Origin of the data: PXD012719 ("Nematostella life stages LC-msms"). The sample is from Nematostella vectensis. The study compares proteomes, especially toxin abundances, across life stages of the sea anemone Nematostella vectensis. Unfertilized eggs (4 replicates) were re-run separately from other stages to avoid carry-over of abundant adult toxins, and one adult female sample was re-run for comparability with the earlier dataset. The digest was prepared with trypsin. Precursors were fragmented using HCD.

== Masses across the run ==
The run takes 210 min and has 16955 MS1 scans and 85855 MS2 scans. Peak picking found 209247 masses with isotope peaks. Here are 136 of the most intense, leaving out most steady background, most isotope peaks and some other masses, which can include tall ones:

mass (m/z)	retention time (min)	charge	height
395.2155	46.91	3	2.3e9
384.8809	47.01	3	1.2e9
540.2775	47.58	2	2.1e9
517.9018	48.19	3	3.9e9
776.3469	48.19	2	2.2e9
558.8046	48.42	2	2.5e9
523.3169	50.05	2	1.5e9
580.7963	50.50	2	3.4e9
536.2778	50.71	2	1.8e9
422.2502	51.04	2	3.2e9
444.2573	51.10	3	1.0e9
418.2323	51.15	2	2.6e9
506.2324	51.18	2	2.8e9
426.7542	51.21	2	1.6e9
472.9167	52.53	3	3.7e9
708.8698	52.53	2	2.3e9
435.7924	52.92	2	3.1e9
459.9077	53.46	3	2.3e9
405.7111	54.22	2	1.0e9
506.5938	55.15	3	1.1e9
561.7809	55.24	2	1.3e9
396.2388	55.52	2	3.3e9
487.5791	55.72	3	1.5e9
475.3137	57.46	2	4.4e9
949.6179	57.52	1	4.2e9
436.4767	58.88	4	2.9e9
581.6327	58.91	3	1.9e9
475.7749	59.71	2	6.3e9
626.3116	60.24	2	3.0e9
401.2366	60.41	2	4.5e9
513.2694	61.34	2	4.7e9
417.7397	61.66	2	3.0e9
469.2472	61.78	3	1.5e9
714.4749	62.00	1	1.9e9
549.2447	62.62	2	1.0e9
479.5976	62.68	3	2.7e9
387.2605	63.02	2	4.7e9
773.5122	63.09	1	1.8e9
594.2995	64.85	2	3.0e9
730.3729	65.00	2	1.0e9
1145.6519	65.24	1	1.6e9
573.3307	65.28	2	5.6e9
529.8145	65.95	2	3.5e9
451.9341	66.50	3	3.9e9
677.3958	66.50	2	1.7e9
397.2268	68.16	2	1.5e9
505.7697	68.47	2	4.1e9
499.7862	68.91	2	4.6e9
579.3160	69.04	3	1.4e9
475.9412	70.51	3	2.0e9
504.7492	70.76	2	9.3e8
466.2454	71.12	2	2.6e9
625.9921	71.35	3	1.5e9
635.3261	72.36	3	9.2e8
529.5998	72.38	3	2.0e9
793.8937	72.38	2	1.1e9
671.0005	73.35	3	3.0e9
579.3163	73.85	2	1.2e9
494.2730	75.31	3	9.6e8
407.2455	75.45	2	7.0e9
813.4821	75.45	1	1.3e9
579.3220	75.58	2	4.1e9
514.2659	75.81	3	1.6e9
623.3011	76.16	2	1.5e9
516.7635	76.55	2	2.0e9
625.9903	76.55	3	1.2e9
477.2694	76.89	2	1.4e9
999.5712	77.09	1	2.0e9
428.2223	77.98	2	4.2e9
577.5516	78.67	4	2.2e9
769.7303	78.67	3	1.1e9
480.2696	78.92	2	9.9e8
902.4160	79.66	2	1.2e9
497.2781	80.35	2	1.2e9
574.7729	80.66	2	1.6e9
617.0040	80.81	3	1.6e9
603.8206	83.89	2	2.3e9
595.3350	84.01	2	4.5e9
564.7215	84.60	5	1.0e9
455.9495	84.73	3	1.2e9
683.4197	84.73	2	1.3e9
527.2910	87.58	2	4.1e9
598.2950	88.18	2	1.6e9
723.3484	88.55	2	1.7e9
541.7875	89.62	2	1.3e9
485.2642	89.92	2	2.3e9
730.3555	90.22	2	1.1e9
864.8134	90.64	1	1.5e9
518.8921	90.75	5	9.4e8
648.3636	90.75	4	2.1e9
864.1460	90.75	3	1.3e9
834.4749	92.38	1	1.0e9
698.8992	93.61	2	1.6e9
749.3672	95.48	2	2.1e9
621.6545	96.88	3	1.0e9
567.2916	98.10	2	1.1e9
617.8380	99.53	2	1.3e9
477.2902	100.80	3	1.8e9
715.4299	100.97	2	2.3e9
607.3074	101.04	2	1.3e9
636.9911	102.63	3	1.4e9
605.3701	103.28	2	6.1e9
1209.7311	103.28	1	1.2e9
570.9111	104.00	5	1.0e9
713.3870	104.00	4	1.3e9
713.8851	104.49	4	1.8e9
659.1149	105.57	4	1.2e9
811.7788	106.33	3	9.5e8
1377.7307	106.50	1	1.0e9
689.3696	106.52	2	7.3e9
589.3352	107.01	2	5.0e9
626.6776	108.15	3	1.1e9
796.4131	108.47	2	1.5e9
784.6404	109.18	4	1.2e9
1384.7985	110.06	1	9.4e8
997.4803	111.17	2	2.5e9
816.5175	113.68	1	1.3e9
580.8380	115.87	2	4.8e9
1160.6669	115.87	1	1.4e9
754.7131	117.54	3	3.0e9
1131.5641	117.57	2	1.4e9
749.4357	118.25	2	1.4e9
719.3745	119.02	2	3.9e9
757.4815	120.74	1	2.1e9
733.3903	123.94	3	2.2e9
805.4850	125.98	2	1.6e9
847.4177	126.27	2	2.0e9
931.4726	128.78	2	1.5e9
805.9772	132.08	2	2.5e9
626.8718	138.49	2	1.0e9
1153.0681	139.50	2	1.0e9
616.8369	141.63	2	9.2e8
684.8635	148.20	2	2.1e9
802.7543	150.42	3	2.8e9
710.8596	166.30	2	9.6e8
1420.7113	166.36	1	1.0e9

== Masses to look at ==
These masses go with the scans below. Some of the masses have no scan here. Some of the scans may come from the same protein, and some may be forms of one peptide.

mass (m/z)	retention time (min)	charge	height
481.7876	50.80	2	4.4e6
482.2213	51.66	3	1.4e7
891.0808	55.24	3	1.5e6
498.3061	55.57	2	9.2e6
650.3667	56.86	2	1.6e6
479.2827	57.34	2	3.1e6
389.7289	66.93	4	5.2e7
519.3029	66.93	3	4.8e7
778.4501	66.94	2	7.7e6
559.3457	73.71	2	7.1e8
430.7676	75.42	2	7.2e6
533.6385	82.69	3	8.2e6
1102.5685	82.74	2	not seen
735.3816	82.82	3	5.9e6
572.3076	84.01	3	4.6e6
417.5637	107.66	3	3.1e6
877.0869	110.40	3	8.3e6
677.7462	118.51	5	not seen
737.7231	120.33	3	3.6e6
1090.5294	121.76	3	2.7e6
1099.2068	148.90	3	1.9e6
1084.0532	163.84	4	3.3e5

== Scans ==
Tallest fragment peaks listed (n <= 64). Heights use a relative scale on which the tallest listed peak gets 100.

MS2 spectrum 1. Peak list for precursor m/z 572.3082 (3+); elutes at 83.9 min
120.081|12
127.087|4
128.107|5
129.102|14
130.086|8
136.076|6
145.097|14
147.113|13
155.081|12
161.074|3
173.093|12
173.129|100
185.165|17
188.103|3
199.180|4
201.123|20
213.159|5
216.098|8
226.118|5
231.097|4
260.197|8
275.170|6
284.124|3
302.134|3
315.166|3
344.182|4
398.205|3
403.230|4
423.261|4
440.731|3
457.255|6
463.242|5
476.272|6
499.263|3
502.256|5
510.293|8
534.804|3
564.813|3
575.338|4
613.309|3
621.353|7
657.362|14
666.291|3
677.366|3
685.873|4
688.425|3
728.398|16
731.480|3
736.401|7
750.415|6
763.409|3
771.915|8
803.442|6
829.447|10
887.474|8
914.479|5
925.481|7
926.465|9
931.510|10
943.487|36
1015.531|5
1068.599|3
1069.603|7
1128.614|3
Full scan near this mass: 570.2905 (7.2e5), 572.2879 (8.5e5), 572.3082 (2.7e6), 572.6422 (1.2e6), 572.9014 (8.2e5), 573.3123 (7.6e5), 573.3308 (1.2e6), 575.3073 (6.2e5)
Interpreted peaks: 147.113 is y1, 275.170 is y3, 403.230 is y4, 750.415 is y7, 887.474 is y8, 1015.531 is y9, 1128.614 is y10, 564.813 is y10++, 621.353 is y11++, 685.873 is y12++, 736.401 is y13++, 771.915 is y14++, 173.093 is b2, 129.102 is y1-H2O, 130.086 is y1-NH3, 201.123 is y2-NH3, 499.263 is y9-H2O++, 677.366 is y12-NH3++, 763.409 is y14-NH3++, 155.081 is b2-H2O, 226.118 is b3-H2O, 145.097 is a2, 284.124 is int ATE-H2O, 302.134 is int ATE, 344.182 is int TEL, 120.081 is immonium F
Putative peptide: ATATELLQHSFIQGAK
P(correct): 99%

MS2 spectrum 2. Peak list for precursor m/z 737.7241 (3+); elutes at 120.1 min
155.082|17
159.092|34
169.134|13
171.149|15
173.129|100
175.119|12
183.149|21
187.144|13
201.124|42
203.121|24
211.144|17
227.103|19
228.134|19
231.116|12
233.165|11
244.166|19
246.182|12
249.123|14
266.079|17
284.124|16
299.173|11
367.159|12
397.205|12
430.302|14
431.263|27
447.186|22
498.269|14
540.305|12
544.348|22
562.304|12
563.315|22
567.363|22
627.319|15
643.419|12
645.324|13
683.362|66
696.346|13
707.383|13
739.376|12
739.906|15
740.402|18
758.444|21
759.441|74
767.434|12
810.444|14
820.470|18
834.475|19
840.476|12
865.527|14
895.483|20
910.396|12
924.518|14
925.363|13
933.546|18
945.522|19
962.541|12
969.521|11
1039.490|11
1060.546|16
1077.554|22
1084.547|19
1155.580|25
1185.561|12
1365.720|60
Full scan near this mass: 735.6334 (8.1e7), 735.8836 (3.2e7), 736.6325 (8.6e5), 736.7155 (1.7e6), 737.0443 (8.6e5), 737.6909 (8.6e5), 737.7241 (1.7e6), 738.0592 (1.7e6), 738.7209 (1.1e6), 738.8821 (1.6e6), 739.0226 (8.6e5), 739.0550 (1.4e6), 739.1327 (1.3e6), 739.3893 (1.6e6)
Interpreted peaks: 430.302 is y4, 567.363 is y5, 840.476 is y7, 969.521 is y8, 1084.547 is y9, 1155.580 is y10, 1365.720 is y12, 683.362 is y12++, 739.906 is y13++, 201.124 is b2, 173.129 is a2, 284.124 is int GPE, 397.205 is int PLAD, 740.402 is y13++ 13C
Putative peptide: TVGPETFLPLADEC(cam)IHLGLK at M+1
P(correct): 90%

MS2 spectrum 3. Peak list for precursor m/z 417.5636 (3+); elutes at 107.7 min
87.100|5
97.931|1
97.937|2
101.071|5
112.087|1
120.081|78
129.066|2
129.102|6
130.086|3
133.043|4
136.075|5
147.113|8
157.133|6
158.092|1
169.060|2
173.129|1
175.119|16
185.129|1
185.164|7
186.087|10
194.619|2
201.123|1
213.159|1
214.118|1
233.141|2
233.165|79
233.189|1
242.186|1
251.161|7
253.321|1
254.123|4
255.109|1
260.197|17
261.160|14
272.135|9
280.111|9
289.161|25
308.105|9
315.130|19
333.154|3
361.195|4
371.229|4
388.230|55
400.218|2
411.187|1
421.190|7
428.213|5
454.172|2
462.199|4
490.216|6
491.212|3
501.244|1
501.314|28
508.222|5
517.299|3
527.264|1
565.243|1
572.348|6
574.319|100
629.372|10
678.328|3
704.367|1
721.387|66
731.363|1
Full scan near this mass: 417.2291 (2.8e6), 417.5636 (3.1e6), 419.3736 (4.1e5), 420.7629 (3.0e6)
Interpreted peaks: 175.119 is y1, 289.161 is y2, 388.230 is y3, 194.619 is y3++, 501.314 is y4, 251.161 is y4++, 158.092 is y1-NH3, 272.135 is y2-NH3, 112.087 is immonium R-NH3, 120.081 is immonium F, 136.075 is immonium Y
Putative peptide: YGVAFPNLVNR at M+1
P(correct): 30%
Runners-up: something else [70%]

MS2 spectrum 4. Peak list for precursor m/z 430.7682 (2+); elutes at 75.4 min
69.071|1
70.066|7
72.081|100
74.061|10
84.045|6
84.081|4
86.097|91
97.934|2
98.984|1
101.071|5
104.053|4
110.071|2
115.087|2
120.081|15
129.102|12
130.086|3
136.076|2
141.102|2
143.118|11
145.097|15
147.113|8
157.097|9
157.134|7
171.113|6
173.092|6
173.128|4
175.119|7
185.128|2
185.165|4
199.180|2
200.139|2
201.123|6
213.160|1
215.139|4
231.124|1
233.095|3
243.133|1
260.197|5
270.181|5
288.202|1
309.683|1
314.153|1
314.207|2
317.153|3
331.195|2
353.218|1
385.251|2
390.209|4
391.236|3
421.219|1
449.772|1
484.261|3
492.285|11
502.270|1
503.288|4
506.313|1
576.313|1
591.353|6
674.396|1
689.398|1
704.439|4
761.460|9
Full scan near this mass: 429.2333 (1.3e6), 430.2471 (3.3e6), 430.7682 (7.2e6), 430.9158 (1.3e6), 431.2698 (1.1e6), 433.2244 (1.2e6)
Interpreted peaks: 147.113 is y1, 260.197 is y2, 391.236 is y3, 492.285 is y4, 591.353 is y5, 704.439 is y6, 761.460 is y7, 157.097 is b2, 270.181 is b3, 130.086 is y1-NH3, 129.102 is a2, 143.118 is int GL-CO, 171.113 is int GL, 173.128 is int VT-CO, 185.165 is int LV-CO, 201.123 is int VT, 213.160 is int LV, 233.095 is int TM, 314.207 is int LVT, 72.081 is immonium V, 74.061 is immonium T, 84.081 is immonium K-NH3, 86.097 is immonium L/I, 104.053 is immonium M
Putative peptide: VGLVTMIK
P(correct): 99%

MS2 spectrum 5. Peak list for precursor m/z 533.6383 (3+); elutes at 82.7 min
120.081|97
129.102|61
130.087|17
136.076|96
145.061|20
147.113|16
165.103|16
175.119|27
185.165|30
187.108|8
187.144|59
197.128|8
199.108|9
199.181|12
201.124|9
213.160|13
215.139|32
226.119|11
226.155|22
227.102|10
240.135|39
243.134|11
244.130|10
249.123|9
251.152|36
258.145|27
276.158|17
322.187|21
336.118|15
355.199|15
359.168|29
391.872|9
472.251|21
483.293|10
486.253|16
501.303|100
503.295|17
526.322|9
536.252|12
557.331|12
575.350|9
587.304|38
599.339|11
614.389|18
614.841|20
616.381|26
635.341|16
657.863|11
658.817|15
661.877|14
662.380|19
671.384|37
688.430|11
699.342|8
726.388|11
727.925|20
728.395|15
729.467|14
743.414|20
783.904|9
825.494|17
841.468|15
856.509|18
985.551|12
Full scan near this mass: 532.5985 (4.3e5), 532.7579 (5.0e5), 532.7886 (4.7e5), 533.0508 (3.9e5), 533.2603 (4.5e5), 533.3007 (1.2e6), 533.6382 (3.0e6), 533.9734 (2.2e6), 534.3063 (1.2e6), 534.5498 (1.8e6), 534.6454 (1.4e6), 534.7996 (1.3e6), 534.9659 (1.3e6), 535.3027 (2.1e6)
Interpreted peaks: 147.113 is y1, 276.158 is y2, 501.303 is y4, 251.152 is y4++, 614.389 is y5, 856.509 is y7, 985.551 is y8, 557.331 is y9++, 614.841 is y10++, 671.384 is y11++, 727.925 is y12++, 145.061 is b1, 258.145 is b2, 486.253 is b4, 662.380 is b11++, 129.102 is y1-H2O, 130.087 is y1-NH3, 483.293 is y4-H2O, 240.135 is b2-H2O, 355.199 is int PKE
Putative peptide: (carb)-TLLDKEIEIPKEK
P(correct): 90%

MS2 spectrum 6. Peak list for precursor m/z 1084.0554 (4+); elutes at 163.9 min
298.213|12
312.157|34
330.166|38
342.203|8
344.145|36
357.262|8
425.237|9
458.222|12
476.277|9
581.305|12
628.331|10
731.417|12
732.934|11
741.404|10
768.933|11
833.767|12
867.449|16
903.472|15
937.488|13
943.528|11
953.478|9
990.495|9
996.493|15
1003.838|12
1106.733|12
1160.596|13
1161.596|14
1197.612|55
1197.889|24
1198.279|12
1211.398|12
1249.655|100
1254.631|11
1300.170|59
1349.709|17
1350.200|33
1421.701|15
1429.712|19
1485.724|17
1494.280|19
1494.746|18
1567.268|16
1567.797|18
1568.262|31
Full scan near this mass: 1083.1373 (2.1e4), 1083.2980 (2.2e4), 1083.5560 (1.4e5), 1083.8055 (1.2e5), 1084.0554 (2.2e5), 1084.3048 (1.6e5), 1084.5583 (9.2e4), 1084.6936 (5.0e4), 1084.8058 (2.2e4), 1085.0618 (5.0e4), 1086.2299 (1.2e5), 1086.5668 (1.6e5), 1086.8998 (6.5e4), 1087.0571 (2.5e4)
Interpreted peaks: 731.417 is y6, 903.472 is y8, 1160.596 is y11, 1249.655 is y24++, 1300.170 is y25++, 1349.709 is y26++, 1429.712 is y27++, 953.478 is y27+++, 1567.268 is y29++, 330.166 is b3, 628.331 is b6, 741.404 is b7, 1197.612 is b11, 312.157 is b3-H2O, 425.237 is b4-H2O, 342.203 is int LLD, 344.145 is int LDD, 458.222 is int DTLQ, 1161.596 is y11 13C, 1350.200 is y26++ 13C
Putative peptide: LDTLQGLLDDIFQC(cam)VTPSAFSHSLLVNNAGSLGDLSRPMK at M+3
P(correct): 90%

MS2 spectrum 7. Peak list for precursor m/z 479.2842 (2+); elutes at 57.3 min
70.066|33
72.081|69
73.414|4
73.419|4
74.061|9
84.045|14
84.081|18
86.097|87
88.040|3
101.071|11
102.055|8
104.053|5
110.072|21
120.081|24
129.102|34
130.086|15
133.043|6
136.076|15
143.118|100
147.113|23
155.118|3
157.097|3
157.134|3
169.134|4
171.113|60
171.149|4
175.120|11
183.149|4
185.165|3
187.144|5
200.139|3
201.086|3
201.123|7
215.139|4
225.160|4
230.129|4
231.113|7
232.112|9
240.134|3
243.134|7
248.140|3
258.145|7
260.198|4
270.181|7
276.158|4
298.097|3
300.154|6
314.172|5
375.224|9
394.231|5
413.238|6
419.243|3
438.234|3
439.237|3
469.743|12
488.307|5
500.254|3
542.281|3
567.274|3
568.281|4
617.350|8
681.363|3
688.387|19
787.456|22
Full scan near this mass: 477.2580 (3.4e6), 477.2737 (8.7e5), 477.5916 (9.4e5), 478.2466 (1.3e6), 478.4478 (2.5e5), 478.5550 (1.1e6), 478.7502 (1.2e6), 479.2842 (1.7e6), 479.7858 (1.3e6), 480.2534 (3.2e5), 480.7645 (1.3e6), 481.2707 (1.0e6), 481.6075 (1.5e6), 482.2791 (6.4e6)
Interpreted peaks: 147.113 is y1, 276.158 is y2, 375.224 is y3, 488.307 is y4, 617.350 is y5, 688.387 is y6, 787.456 is y7, 394.231 is y7++, 171.113 is b2, 270.181 is b3, 129.102 is y1-H2O, 130.086 is y1-NH3, 258.145 is y2-H2O, 143.118 is a2, 201.086 is int AE, 215.139 is int EI-CO, 243.134 is int EI, 300.154 is int VAE, 314.172 is int AEI, 413.238 is int VAEI, 72.081 is immonium V, 84.045 is immonium E-H2O, 84.081 is immonium K-NH3, 86.097 is immonium L/I, 102.055 is immonium E
Putative peptide: AVVAEIVEK
P(correct): 99%

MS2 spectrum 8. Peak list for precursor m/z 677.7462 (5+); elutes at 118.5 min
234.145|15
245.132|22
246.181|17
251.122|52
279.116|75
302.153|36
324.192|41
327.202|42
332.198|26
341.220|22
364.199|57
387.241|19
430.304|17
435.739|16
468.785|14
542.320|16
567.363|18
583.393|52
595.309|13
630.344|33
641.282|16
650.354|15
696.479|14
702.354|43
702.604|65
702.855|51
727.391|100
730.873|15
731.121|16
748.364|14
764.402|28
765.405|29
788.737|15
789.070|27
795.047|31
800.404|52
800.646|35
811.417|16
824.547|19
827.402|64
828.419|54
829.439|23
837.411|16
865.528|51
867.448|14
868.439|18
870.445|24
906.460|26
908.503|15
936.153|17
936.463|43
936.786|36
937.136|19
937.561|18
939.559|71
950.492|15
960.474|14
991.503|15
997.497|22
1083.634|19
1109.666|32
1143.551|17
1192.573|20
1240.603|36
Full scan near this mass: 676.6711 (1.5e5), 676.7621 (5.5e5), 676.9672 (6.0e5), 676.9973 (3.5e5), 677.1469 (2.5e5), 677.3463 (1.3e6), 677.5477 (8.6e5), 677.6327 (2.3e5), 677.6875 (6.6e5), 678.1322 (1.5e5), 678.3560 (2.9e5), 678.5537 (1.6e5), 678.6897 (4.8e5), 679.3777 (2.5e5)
Interpreted peaks: 234.145 is y2, 595.309 is y5, 435.739 is y7++, 1143.551 is y19++, 795.047 is y20+++, 1240.603 is y21++, 827.402 is y21+++, 332.198 is b3
Putative peptide: AIFMIPTKPPPTFRDPGQWSEDFKDFVSK at M+3
P(correct): 90%

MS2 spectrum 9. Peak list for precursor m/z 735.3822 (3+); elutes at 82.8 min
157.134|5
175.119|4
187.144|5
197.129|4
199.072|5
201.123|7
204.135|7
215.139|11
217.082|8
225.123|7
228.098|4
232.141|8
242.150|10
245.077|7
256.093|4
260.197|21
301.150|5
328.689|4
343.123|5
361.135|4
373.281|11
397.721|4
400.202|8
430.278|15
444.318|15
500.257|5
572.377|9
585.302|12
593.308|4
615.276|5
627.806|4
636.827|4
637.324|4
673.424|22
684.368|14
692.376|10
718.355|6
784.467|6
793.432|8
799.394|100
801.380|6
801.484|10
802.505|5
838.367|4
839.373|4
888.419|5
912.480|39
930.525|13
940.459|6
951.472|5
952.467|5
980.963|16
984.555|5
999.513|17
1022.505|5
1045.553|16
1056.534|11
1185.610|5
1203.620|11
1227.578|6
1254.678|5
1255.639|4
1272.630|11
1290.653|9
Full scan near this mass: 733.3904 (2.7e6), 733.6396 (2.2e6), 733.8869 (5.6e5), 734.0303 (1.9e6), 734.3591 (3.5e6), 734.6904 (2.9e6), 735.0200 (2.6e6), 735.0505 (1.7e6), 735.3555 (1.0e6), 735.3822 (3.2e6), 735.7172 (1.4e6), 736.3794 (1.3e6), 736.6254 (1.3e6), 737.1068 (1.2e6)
Interpreted peaks: 260.197 is y2, 373.281 is y3, 187.144 is y3++, 444.318 is y4, 572.377 is y5, 673.424 is y6, 801.484 is y7, 930.525 is y8, 1045.553 is y9, 1203.620 is y11, 1290.653 is y12, 585.302 is b5, 684.368 is b6, 799.394 is b7, 400.202 is b7++, 912.480 is b8, 999.513 is b9, 500.257 is b9++, 1056.534 is b10, 1185.610 is y11-H2O, 593.308 is y11-H2O++, 636.827 is y12-H2O++, 627.806 is b12-H2O++, 157.134 is a2, 199.072 is int TD-H2O, 201.123 is int IS, 217.082 is int TD, 245.077 is int DE, 301.150 is int TQA, 361.135 is int SGTD, 637.324 is y12-H2O++ 13C
Putative peptide: AIRDEVDISGTDEQTQALLK at M+2
P(correct): 99%

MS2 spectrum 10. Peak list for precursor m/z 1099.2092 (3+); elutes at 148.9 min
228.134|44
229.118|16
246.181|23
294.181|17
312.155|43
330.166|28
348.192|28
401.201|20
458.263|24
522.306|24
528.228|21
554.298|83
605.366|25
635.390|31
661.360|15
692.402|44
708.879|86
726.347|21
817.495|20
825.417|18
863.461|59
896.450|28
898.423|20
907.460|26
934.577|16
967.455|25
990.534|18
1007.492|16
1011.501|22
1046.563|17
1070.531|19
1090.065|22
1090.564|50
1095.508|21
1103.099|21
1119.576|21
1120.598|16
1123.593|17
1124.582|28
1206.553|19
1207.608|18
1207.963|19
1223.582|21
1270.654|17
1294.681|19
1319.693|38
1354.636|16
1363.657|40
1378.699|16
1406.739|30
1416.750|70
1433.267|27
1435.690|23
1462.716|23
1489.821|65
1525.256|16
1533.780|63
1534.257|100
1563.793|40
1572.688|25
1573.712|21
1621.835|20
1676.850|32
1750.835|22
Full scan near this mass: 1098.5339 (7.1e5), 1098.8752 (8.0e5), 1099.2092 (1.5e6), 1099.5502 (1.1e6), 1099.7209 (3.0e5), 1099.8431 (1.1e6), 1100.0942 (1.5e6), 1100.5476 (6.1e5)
Interpreted peaks: 246.181 is y2, 605.366 is y5, 692.402 is y6, 967.455 is y8, 1095.508 is y9, 1223.582 is y10, 1354.636 is y11, 1572.688 is y13, 1435.690 is y24++, 228.134 is b2, 1206.553 is y10-NH3, 1525.256 is y26-NH3++
Putative peptide: QVPVDTDLQEIIKEISMMQQC(cam)DSPYVVK at M+2
P(correct): 85%
Runners-up: something else [15%]

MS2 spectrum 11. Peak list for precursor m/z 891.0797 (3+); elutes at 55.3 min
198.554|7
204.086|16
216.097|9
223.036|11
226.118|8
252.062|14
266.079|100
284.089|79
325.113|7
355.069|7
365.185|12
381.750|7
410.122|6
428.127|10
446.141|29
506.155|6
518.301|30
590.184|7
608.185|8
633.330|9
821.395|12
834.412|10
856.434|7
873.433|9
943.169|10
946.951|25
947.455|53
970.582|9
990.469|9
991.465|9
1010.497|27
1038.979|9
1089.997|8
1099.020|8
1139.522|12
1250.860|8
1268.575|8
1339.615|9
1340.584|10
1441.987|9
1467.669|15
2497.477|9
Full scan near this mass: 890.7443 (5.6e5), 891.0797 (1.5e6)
Interpreted peaks: 518.301 is y4, 633.330 is y5, 1010.497 is y8, 1139.522 is y9, 1268.575 is y10, 1339.615 is y11, 1467.669 is y12, 946.951 is y16++, 990.469 is y17++, 1038.979 is y18-NH3++, 947.455 is y16++ 13C
Putative peptide: SAQSTTNSPQTVQAEEFTEDKSQR at M+2
P(correct): 60%
Runners-up: SAQSTTN(deam)SPQTVQAEEFTEDKSQR at M+1 [25%]; SAQ(deam)STTNSPQTVQAEEFTEDKSQR at M+1 [5%]

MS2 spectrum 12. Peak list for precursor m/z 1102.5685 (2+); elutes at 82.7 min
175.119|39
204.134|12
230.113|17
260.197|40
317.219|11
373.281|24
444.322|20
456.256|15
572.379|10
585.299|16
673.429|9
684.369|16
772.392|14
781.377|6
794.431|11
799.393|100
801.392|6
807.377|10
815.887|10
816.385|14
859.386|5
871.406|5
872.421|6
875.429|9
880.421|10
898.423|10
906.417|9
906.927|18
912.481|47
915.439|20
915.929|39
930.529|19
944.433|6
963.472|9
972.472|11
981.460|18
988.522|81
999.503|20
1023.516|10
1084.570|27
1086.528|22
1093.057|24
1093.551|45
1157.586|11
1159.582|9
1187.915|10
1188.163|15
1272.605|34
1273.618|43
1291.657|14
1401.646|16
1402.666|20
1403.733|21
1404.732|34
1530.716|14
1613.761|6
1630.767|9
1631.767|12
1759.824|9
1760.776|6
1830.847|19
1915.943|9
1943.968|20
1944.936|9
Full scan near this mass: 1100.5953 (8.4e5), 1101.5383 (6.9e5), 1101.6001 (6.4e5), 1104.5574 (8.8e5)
Interpreted peaks: 260.197 is y2, 373.281 is y3, 444.322 is y4, 572.379 is y5, 673.429 is y6, 930.529 is y8, 1403.733 is y13, 456.256 is b4, 585.299 is b5, 684.369 is b6, 799.393 is b7, 912.481 is b8, 999.503 is b9, 1157.586 is b11, 1272.605 is b12, 1401.646 is b13, 1630.767 is b15, 815.887 is b15++, 915.439 is b17++, 1273.618 is y12-NH3, 781.377 is b7-H2O, 1613.761 is b15-NH3, 807.377 is b15-NH3++, 871.406 is b16-NH3++, 906.417 is b17-H2O++, 906.927 is b17-NH3++, 963.472 is b18-NH3++, 1093.057 is precursor-NH3++, 230.113 is int QT, 816.385 is b15++ 13C, 1093.551 is precursor-NH3++ 13C, 1404.732 is y13 13C, 1631.767 is b15 13C
Putative peptide: AIRDEVDISGTDEQTQALLK at M+2
P(correct): 60%
Runners-up: AIRDEVDISGTDEQ(deam)TQALLK at M+1 [40%]

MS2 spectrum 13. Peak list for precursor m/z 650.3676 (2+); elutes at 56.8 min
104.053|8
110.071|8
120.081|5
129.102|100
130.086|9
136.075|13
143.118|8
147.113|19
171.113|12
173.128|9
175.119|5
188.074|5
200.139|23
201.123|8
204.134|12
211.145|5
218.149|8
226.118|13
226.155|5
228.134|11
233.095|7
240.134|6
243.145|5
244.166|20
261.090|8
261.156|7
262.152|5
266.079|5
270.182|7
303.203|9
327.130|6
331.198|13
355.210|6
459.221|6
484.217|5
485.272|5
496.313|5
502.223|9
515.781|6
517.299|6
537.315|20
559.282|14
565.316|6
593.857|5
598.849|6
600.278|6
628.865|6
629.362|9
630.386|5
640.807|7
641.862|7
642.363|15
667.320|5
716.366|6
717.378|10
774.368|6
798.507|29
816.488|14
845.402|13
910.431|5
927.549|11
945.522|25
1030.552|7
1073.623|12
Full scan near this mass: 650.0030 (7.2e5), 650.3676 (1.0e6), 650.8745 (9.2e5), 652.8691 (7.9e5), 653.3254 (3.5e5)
Against scan 7, this peptide measures about 342.17 Da heavier. Recurring here: scan 7's b2 and b3. Shifted by that mass, divided by the ion's charge: that scan's y6 to 1030.552 (y9 here), y7++ to 565.316 (y10++ here).
Interpreted peaks: 175.119 is y1, 1030.552 is y9, 515.781 is y9++, 565.316 is y10++, 171.113 is b2, 270.182 is b3, 143.118 is a2
Putative peptide: AVVAEIVEKEGR
P(correct): 90%

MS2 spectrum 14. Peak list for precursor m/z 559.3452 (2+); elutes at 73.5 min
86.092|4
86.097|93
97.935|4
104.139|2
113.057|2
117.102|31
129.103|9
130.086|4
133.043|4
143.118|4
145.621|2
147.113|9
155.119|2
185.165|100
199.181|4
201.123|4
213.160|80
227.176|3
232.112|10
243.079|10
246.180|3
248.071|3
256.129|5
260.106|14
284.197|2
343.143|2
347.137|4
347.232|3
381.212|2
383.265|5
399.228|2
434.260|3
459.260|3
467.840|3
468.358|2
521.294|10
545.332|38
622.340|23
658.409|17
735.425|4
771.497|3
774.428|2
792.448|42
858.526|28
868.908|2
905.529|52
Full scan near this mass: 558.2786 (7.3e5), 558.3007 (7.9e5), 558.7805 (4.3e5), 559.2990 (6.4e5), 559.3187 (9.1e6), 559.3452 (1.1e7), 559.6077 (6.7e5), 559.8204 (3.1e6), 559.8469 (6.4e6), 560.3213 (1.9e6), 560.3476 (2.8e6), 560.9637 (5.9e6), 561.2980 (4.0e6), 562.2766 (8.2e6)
Interpreted peaks: no ion series assigned
Putative peptide: none found

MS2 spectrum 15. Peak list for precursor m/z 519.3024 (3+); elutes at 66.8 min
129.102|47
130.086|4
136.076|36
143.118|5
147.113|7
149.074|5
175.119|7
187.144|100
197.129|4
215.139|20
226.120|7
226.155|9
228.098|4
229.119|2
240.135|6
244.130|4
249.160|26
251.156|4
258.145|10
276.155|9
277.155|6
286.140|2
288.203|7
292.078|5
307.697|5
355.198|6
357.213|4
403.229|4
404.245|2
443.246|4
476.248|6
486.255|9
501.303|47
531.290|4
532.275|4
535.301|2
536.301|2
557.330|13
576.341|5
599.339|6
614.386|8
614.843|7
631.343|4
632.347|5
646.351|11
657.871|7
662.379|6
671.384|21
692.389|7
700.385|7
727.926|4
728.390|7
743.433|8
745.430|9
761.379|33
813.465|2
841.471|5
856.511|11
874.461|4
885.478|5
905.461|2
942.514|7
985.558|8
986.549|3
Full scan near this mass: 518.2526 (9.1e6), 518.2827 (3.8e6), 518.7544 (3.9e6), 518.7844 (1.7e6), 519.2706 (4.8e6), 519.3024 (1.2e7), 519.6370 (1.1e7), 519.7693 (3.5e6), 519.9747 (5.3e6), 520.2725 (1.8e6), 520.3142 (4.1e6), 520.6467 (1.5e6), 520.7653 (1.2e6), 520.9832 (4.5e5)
Relative to scan 5, the neutral mass is about 43.01 Da lighter. The peaks in common include that scan's y4++, y5, y7, y8, y9++, y10++, y11++ and y12++. Moved by the same mass: scan 5's b2 to 215.139, b4 to 443.246.
Interpreted peaks: 147.113 is y1, 276.155 is y2, 404.245 is y3, 501.303 is y4, 251.156 is y4++, 614.386 is y5, 307.697 is y5++, 743.433 is y6, 856.511 is y7, 985.558 is y8, 557.330 is y9++, 614.843 is y10++, 671.384 is y11++, 727.926 is y12++, 215.139 is b2, 443.246 is b4, 700.385 is b6, 813.465 is b7, 942.514 is b8, 129.102 is y1-H2O, 130.086 is y1-NH3, 258.145 is y2-H2O, 662.379 is y11-H2O++, 197.129 is b2-H2O, 187.144 is a2, 226.155 is int PK, 229.119 is int LD, 244.130 is int DK, 355.198 is int PKE, 357.213 is int LDK, 486.255 is int LDKE
Putative peptide: TLLDKEIEIPKEK
P(correct): 99%

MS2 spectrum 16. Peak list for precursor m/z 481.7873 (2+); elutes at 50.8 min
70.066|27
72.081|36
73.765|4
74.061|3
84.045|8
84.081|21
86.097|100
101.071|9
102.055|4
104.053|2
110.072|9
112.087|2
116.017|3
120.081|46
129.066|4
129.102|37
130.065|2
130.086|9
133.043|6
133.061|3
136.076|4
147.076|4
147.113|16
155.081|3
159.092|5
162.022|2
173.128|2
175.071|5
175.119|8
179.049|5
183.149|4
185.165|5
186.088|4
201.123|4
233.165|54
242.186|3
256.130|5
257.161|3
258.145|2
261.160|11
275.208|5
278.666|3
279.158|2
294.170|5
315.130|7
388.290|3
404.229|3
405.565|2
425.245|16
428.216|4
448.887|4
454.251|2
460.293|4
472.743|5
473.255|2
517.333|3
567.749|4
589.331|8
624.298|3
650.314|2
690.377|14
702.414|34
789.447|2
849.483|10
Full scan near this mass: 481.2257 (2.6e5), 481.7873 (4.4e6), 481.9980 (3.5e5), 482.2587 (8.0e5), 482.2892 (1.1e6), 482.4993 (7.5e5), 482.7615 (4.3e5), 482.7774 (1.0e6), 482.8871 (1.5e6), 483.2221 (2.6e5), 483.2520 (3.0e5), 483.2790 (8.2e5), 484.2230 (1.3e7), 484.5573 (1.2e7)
Interpreted peaks: 147.113 is y1, 261.160 is b2, 589.331 is b5, 702.414 is b6, 129.102 is y1-H2O, 130.086 is y1-NH3, 233.165 is a2, 242.186 is int LK, 258.145 is int KE, 428.216 is int EAIN, 84.045 is immonium E-H2O, 84.081 is immonium K-NH3, 86.097 is immonium L/I, 102.055 is immonium E, 120.081 is immonium F
Putative peptide: FLKEAINK
P(correct): 50%
Runners-up: something else [50%]

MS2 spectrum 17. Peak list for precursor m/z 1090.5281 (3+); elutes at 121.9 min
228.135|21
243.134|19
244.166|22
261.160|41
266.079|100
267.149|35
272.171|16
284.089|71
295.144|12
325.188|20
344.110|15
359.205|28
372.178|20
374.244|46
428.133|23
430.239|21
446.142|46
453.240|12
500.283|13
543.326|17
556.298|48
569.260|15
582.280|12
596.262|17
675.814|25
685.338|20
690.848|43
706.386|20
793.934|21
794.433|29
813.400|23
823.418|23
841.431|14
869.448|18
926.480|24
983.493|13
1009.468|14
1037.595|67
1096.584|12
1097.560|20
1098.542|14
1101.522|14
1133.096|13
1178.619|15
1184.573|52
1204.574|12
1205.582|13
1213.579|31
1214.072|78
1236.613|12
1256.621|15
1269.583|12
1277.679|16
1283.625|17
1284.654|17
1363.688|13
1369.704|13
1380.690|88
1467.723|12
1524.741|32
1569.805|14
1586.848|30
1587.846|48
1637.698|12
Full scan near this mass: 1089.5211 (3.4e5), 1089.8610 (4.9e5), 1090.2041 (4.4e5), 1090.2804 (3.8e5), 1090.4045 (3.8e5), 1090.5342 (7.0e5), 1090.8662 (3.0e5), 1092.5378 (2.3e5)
Interpreted peaks: no ion series assigned
Putative peptide: unknown

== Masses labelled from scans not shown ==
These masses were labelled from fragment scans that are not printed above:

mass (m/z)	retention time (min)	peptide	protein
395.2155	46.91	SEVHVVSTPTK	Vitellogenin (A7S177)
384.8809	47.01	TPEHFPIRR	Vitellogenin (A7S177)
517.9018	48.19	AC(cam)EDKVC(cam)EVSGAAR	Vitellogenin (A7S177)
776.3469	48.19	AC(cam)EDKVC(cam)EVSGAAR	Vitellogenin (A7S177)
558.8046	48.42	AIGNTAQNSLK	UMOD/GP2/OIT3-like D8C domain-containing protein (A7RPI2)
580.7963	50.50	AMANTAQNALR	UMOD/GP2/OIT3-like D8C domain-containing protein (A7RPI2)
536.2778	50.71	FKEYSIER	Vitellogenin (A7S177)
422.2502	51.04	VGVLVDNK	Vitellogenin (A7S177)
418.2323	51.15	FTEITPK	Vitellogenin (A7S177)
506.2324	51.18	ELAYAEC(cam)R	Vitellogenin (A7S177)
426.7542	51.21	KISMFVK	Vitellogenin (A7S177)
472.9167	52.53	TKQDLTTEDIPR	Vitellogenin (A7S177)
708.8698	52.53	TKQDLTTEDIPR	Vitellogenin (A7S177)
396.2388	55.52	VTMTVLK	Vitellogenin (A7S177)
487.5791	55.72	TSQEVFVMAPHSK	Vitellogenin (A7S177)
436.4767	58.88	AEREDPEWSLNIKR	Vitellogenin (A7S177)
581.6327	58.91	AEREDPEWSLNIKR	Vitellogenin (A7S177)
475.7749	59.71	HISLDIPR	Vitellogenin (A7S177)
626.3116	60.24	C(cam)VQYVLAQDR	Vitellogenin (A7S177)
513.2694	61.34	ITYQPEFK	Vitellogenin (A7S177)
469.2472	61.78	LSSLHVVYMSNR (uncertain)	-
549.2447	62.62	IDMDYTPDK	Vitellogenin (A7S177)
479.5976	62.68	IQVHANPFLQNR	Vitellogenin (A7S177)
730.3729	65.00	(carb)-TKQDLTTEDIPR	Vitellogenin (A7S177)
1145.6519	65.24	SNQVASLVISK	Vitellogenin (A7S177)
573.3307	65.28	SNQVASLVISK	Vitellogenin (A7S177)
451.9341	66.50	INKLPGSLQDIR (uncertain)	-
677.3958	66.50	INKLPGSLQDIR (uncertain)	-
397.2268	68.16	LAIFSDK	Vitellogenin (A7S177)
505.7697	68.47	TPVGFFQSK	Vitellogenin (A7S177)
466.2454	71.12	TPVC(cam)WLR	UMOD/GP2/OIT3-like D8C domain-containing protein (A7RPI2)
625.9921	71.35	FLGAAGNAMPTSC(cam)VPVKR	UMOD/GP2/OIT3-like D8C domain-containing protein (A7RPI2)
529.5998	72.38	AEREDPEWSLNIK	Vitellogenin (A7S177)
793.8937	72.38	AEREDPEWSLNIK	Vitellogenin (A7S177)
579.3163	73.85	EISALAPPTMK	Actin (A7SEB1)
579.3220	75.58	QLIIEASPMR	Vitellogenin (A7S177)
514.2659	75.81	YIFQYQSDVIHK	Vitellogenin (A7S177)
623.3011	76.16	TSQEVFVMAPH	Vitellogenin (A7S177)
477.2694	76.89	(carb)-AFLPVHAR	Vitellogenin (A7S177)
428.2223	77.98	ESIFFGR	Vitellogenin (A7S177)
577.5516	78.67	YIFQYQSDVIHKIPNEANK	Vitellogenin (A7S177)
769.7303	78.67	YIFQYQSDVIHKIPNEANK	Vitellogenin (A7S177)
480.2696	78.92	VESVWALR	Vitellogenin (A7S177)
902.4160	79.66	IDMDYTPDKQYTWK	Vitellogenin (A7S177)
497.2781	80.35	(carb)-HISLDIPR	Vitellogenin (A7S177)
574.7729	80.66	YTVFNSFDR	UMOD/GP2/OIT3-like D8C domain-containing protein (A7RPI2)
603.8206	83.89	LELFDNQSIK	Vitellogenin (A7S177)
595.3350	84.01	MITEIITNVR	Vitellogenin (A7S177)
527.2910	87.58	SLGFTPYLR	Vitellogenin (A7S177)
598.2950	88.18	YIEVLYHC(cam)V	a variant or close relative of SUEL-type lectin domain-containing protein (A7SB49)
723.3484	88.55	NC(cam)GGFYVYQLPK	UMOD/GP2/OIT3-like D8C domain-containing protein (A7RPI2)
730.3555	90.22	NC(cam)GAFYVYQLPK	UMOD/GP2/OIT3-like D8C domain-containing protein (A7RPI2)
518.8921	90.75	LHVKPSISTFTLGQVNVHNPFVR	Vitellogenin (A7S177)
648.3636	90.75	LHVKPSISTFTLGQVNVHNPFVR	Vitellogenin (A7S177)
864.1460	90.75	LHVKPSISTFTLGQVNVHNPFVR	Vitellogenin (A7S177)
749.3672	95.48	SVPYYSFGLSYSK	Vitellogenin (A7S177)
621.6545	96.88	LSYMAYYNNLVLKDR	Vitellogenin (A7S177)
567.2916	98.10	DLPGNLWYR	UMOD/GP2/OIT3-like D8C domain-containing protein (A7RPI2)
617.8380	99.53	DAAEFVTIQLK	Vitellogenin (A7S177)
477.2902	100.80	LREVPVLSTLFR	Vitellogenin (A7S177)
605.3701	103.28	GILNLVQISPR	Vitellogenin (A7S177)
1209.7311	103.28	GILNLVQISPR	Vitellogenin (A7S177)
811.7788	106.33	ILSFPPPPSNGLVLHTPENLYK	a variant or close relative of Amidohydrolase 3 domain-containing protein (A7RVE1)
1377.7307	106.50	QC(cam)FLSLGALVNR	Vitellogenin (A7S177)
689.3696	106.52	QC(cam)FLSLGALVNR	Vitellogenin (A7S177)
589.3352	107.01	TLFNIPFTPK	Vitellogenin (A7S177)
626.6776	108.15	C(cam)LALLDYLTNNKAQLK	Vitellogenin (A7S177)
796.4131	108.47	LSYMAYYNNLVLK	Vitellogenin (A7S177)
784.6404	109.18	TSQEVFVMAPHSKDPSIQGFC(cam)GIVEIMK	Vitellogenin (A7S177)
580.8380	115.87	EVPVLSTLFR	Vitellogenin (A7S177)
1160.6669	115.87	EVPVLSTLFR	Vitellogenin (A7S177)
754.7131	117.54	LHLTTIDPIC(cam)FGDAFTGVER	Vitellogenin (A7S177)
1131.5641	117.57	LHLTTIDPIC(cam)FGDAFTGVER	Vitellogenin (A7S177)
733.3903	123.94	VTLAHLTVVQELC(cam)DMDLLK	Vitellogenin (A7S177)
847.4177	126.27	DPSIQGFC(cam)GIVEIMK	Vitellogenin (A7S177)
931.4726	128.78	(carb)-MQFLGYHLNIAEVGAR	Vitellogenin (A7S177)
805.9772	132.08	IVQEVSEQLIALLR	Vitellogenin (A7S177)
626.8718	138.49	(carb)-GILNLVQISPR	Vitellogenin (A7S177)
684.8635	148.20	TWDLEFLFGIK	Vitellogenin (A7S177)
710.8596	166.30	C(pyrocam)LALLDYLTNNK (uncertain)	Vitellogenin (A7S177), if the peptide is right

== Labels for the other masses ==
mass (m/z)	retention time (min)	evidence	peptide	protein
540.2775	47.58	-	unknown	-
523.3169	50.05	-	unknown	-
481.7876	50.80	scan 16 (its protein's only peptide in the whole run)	FLKEAINK (only a guess)	glutamate carboxypeptidase II (A7SMR7), if the peptide is right (rests on one peptide)
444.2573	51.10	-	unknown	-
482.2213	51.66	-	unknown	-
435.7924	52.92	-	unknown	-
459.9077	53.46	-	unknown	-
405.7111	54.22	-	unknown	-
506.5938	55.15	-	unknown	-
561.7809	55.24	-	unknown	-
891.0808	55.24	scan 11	SAQSTTNSPQTVQAEEFTEDKSQR at M+2 (uncertain)	Retinol dehydrogenase 8 (A7S0P8)
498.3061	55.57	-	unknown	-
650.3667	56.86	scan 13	AVVAEIVEKEGR	Retinol dehydrogenase 8 (A7S0P8)
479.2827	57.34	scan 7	AVVAEIVEK	Retinol dehydrogenase 8 (A7S0P8)
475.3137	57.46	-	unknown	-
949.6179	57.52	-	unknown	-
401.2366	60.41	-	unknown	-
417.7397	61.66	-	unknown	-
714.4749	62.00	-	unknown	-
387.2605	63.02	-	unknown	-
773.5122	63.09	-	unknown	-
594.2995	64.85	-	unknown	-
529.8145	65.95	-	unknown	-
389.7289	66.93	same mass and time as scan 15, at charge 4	TLLDKEIEIPKEK	Reticulon-like protein (A7SZV0)
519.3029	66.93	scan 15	TLLDKEIEIPKEK	Reticulon-like protein (A7SZV0)
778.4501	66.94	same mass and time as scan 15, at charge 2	TLLDKEIEIPKEK	Reticulon-like protein (A7SZV0)
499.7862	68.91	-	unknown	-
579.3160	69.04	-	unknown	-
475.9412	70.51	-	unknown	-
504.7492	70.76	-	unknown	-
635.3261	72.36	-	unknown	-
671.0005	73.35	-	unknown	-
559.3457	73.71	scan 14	unknown	-
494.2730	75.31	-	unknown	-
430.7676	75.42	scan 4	VGLVTMIK	Importin N-terminal domain-containing protein (A7T0R7)
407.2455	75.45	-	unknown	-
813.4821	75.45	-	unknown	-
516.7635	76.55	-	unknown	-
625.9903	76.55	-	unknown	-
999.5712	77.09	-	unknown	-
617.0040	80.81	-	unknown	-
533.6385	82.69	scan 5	(carb)-TLLDKEIEIPKEK	Reticulon-like protein (A7SZV0)
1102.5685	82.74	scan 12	AIRDEVDISGTDEQTQALLK at M+2 (uncertain)	Retinol dehydrogenase 8 (A7S0P8)
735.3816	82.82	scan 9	AIRDEVDISGTDEQTQALLK at M+2	Retinol dehydrogenase 8 (A7S0P8)
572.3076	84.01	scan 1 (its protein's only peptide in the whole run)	ATATELLQHSFIQGAK	non-specific serine/threonine protein kinase (A7S0A9) (rests on one peptide)
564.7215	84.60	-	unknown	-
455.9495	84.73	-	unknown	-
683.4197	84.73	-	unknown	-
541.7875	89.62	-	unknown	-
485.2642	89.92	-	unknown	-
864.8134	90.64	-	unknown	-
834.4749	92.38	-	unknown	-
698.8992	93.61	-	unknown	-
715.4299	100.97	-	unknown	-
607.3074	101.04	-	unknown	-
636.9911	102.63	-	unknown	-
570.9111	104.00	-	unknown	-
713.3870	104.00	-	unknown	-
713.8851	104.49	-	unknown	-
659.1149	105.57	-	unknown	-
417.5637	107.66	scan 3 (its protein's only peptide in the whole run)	YGVAFPNLVNR at M+1 (only a guess)	IQCH-like ATP-grasp domain-containing protein (A7SF81), if the peptide is right (rests on one peptide)
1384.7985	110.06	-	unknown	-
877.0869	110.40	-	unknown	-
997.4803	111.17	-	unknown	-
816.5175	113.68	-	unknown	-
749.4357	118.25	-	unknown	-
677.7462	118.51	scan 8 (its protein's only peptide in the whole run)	AIFMIPTKPPPTFRDPGQWSEDFKDFVSK at M+3	non-specific serine/threonine protein kinase (A7S0A9) (rests on one peptide)
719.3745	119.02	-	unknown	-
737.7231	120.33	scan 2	TVGPETFLPLADEC(cam)IHLGLK at M+1	Importin N-terminal domain-containing protein (A7T0R7)
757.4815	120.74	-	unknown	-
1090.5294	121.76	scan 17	unknown	-
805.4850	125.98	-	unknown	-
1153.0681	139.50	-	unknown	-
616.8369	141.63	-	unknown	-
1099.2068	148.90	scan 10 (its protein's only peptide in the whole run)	QVPVDTDLQEIIKEISMMQQC(cam)DSPYVVK at M+2	non-specific serine/threonine protein kinase (A7S0A9) (rests on one peptide)
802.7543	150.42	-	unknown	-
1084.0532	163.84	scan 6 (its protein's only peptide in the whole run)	LDTLQGLLDDIFQC(cam)VTPSAFSHSLLVNNAGSLGDLSRPMK at M+3	Sepiapterin reductase (A7RQ68) (rests on one peptide)
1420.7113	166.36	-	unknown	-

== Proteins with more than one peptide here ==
- Scans 1, 8 and 10: 3 peptides of non-specific serine/threonine protein kinase (NEMVEDRAFT_v1g241948, A7S0A9). These scans cover residues 54-81, 226-254 and 264-279 of its 324 residues.
- Scans 2 and 4: 2 peptides of Importin N-terminal domain-containing protein (NEMVEDRAFT_v1g248390, A7T0R7). These scans cover residues 585-604 and 1069-1076 of its 1107 residues.
- Scans 7, 9, 11, 12 and 13: 4 peptides of Retinol dehydrogenase 8 (NEMVEDRAFT_v1g165005, A7S0P8). These scans cover residues 14-37, 106-117 and 232-251 of its 323 residues.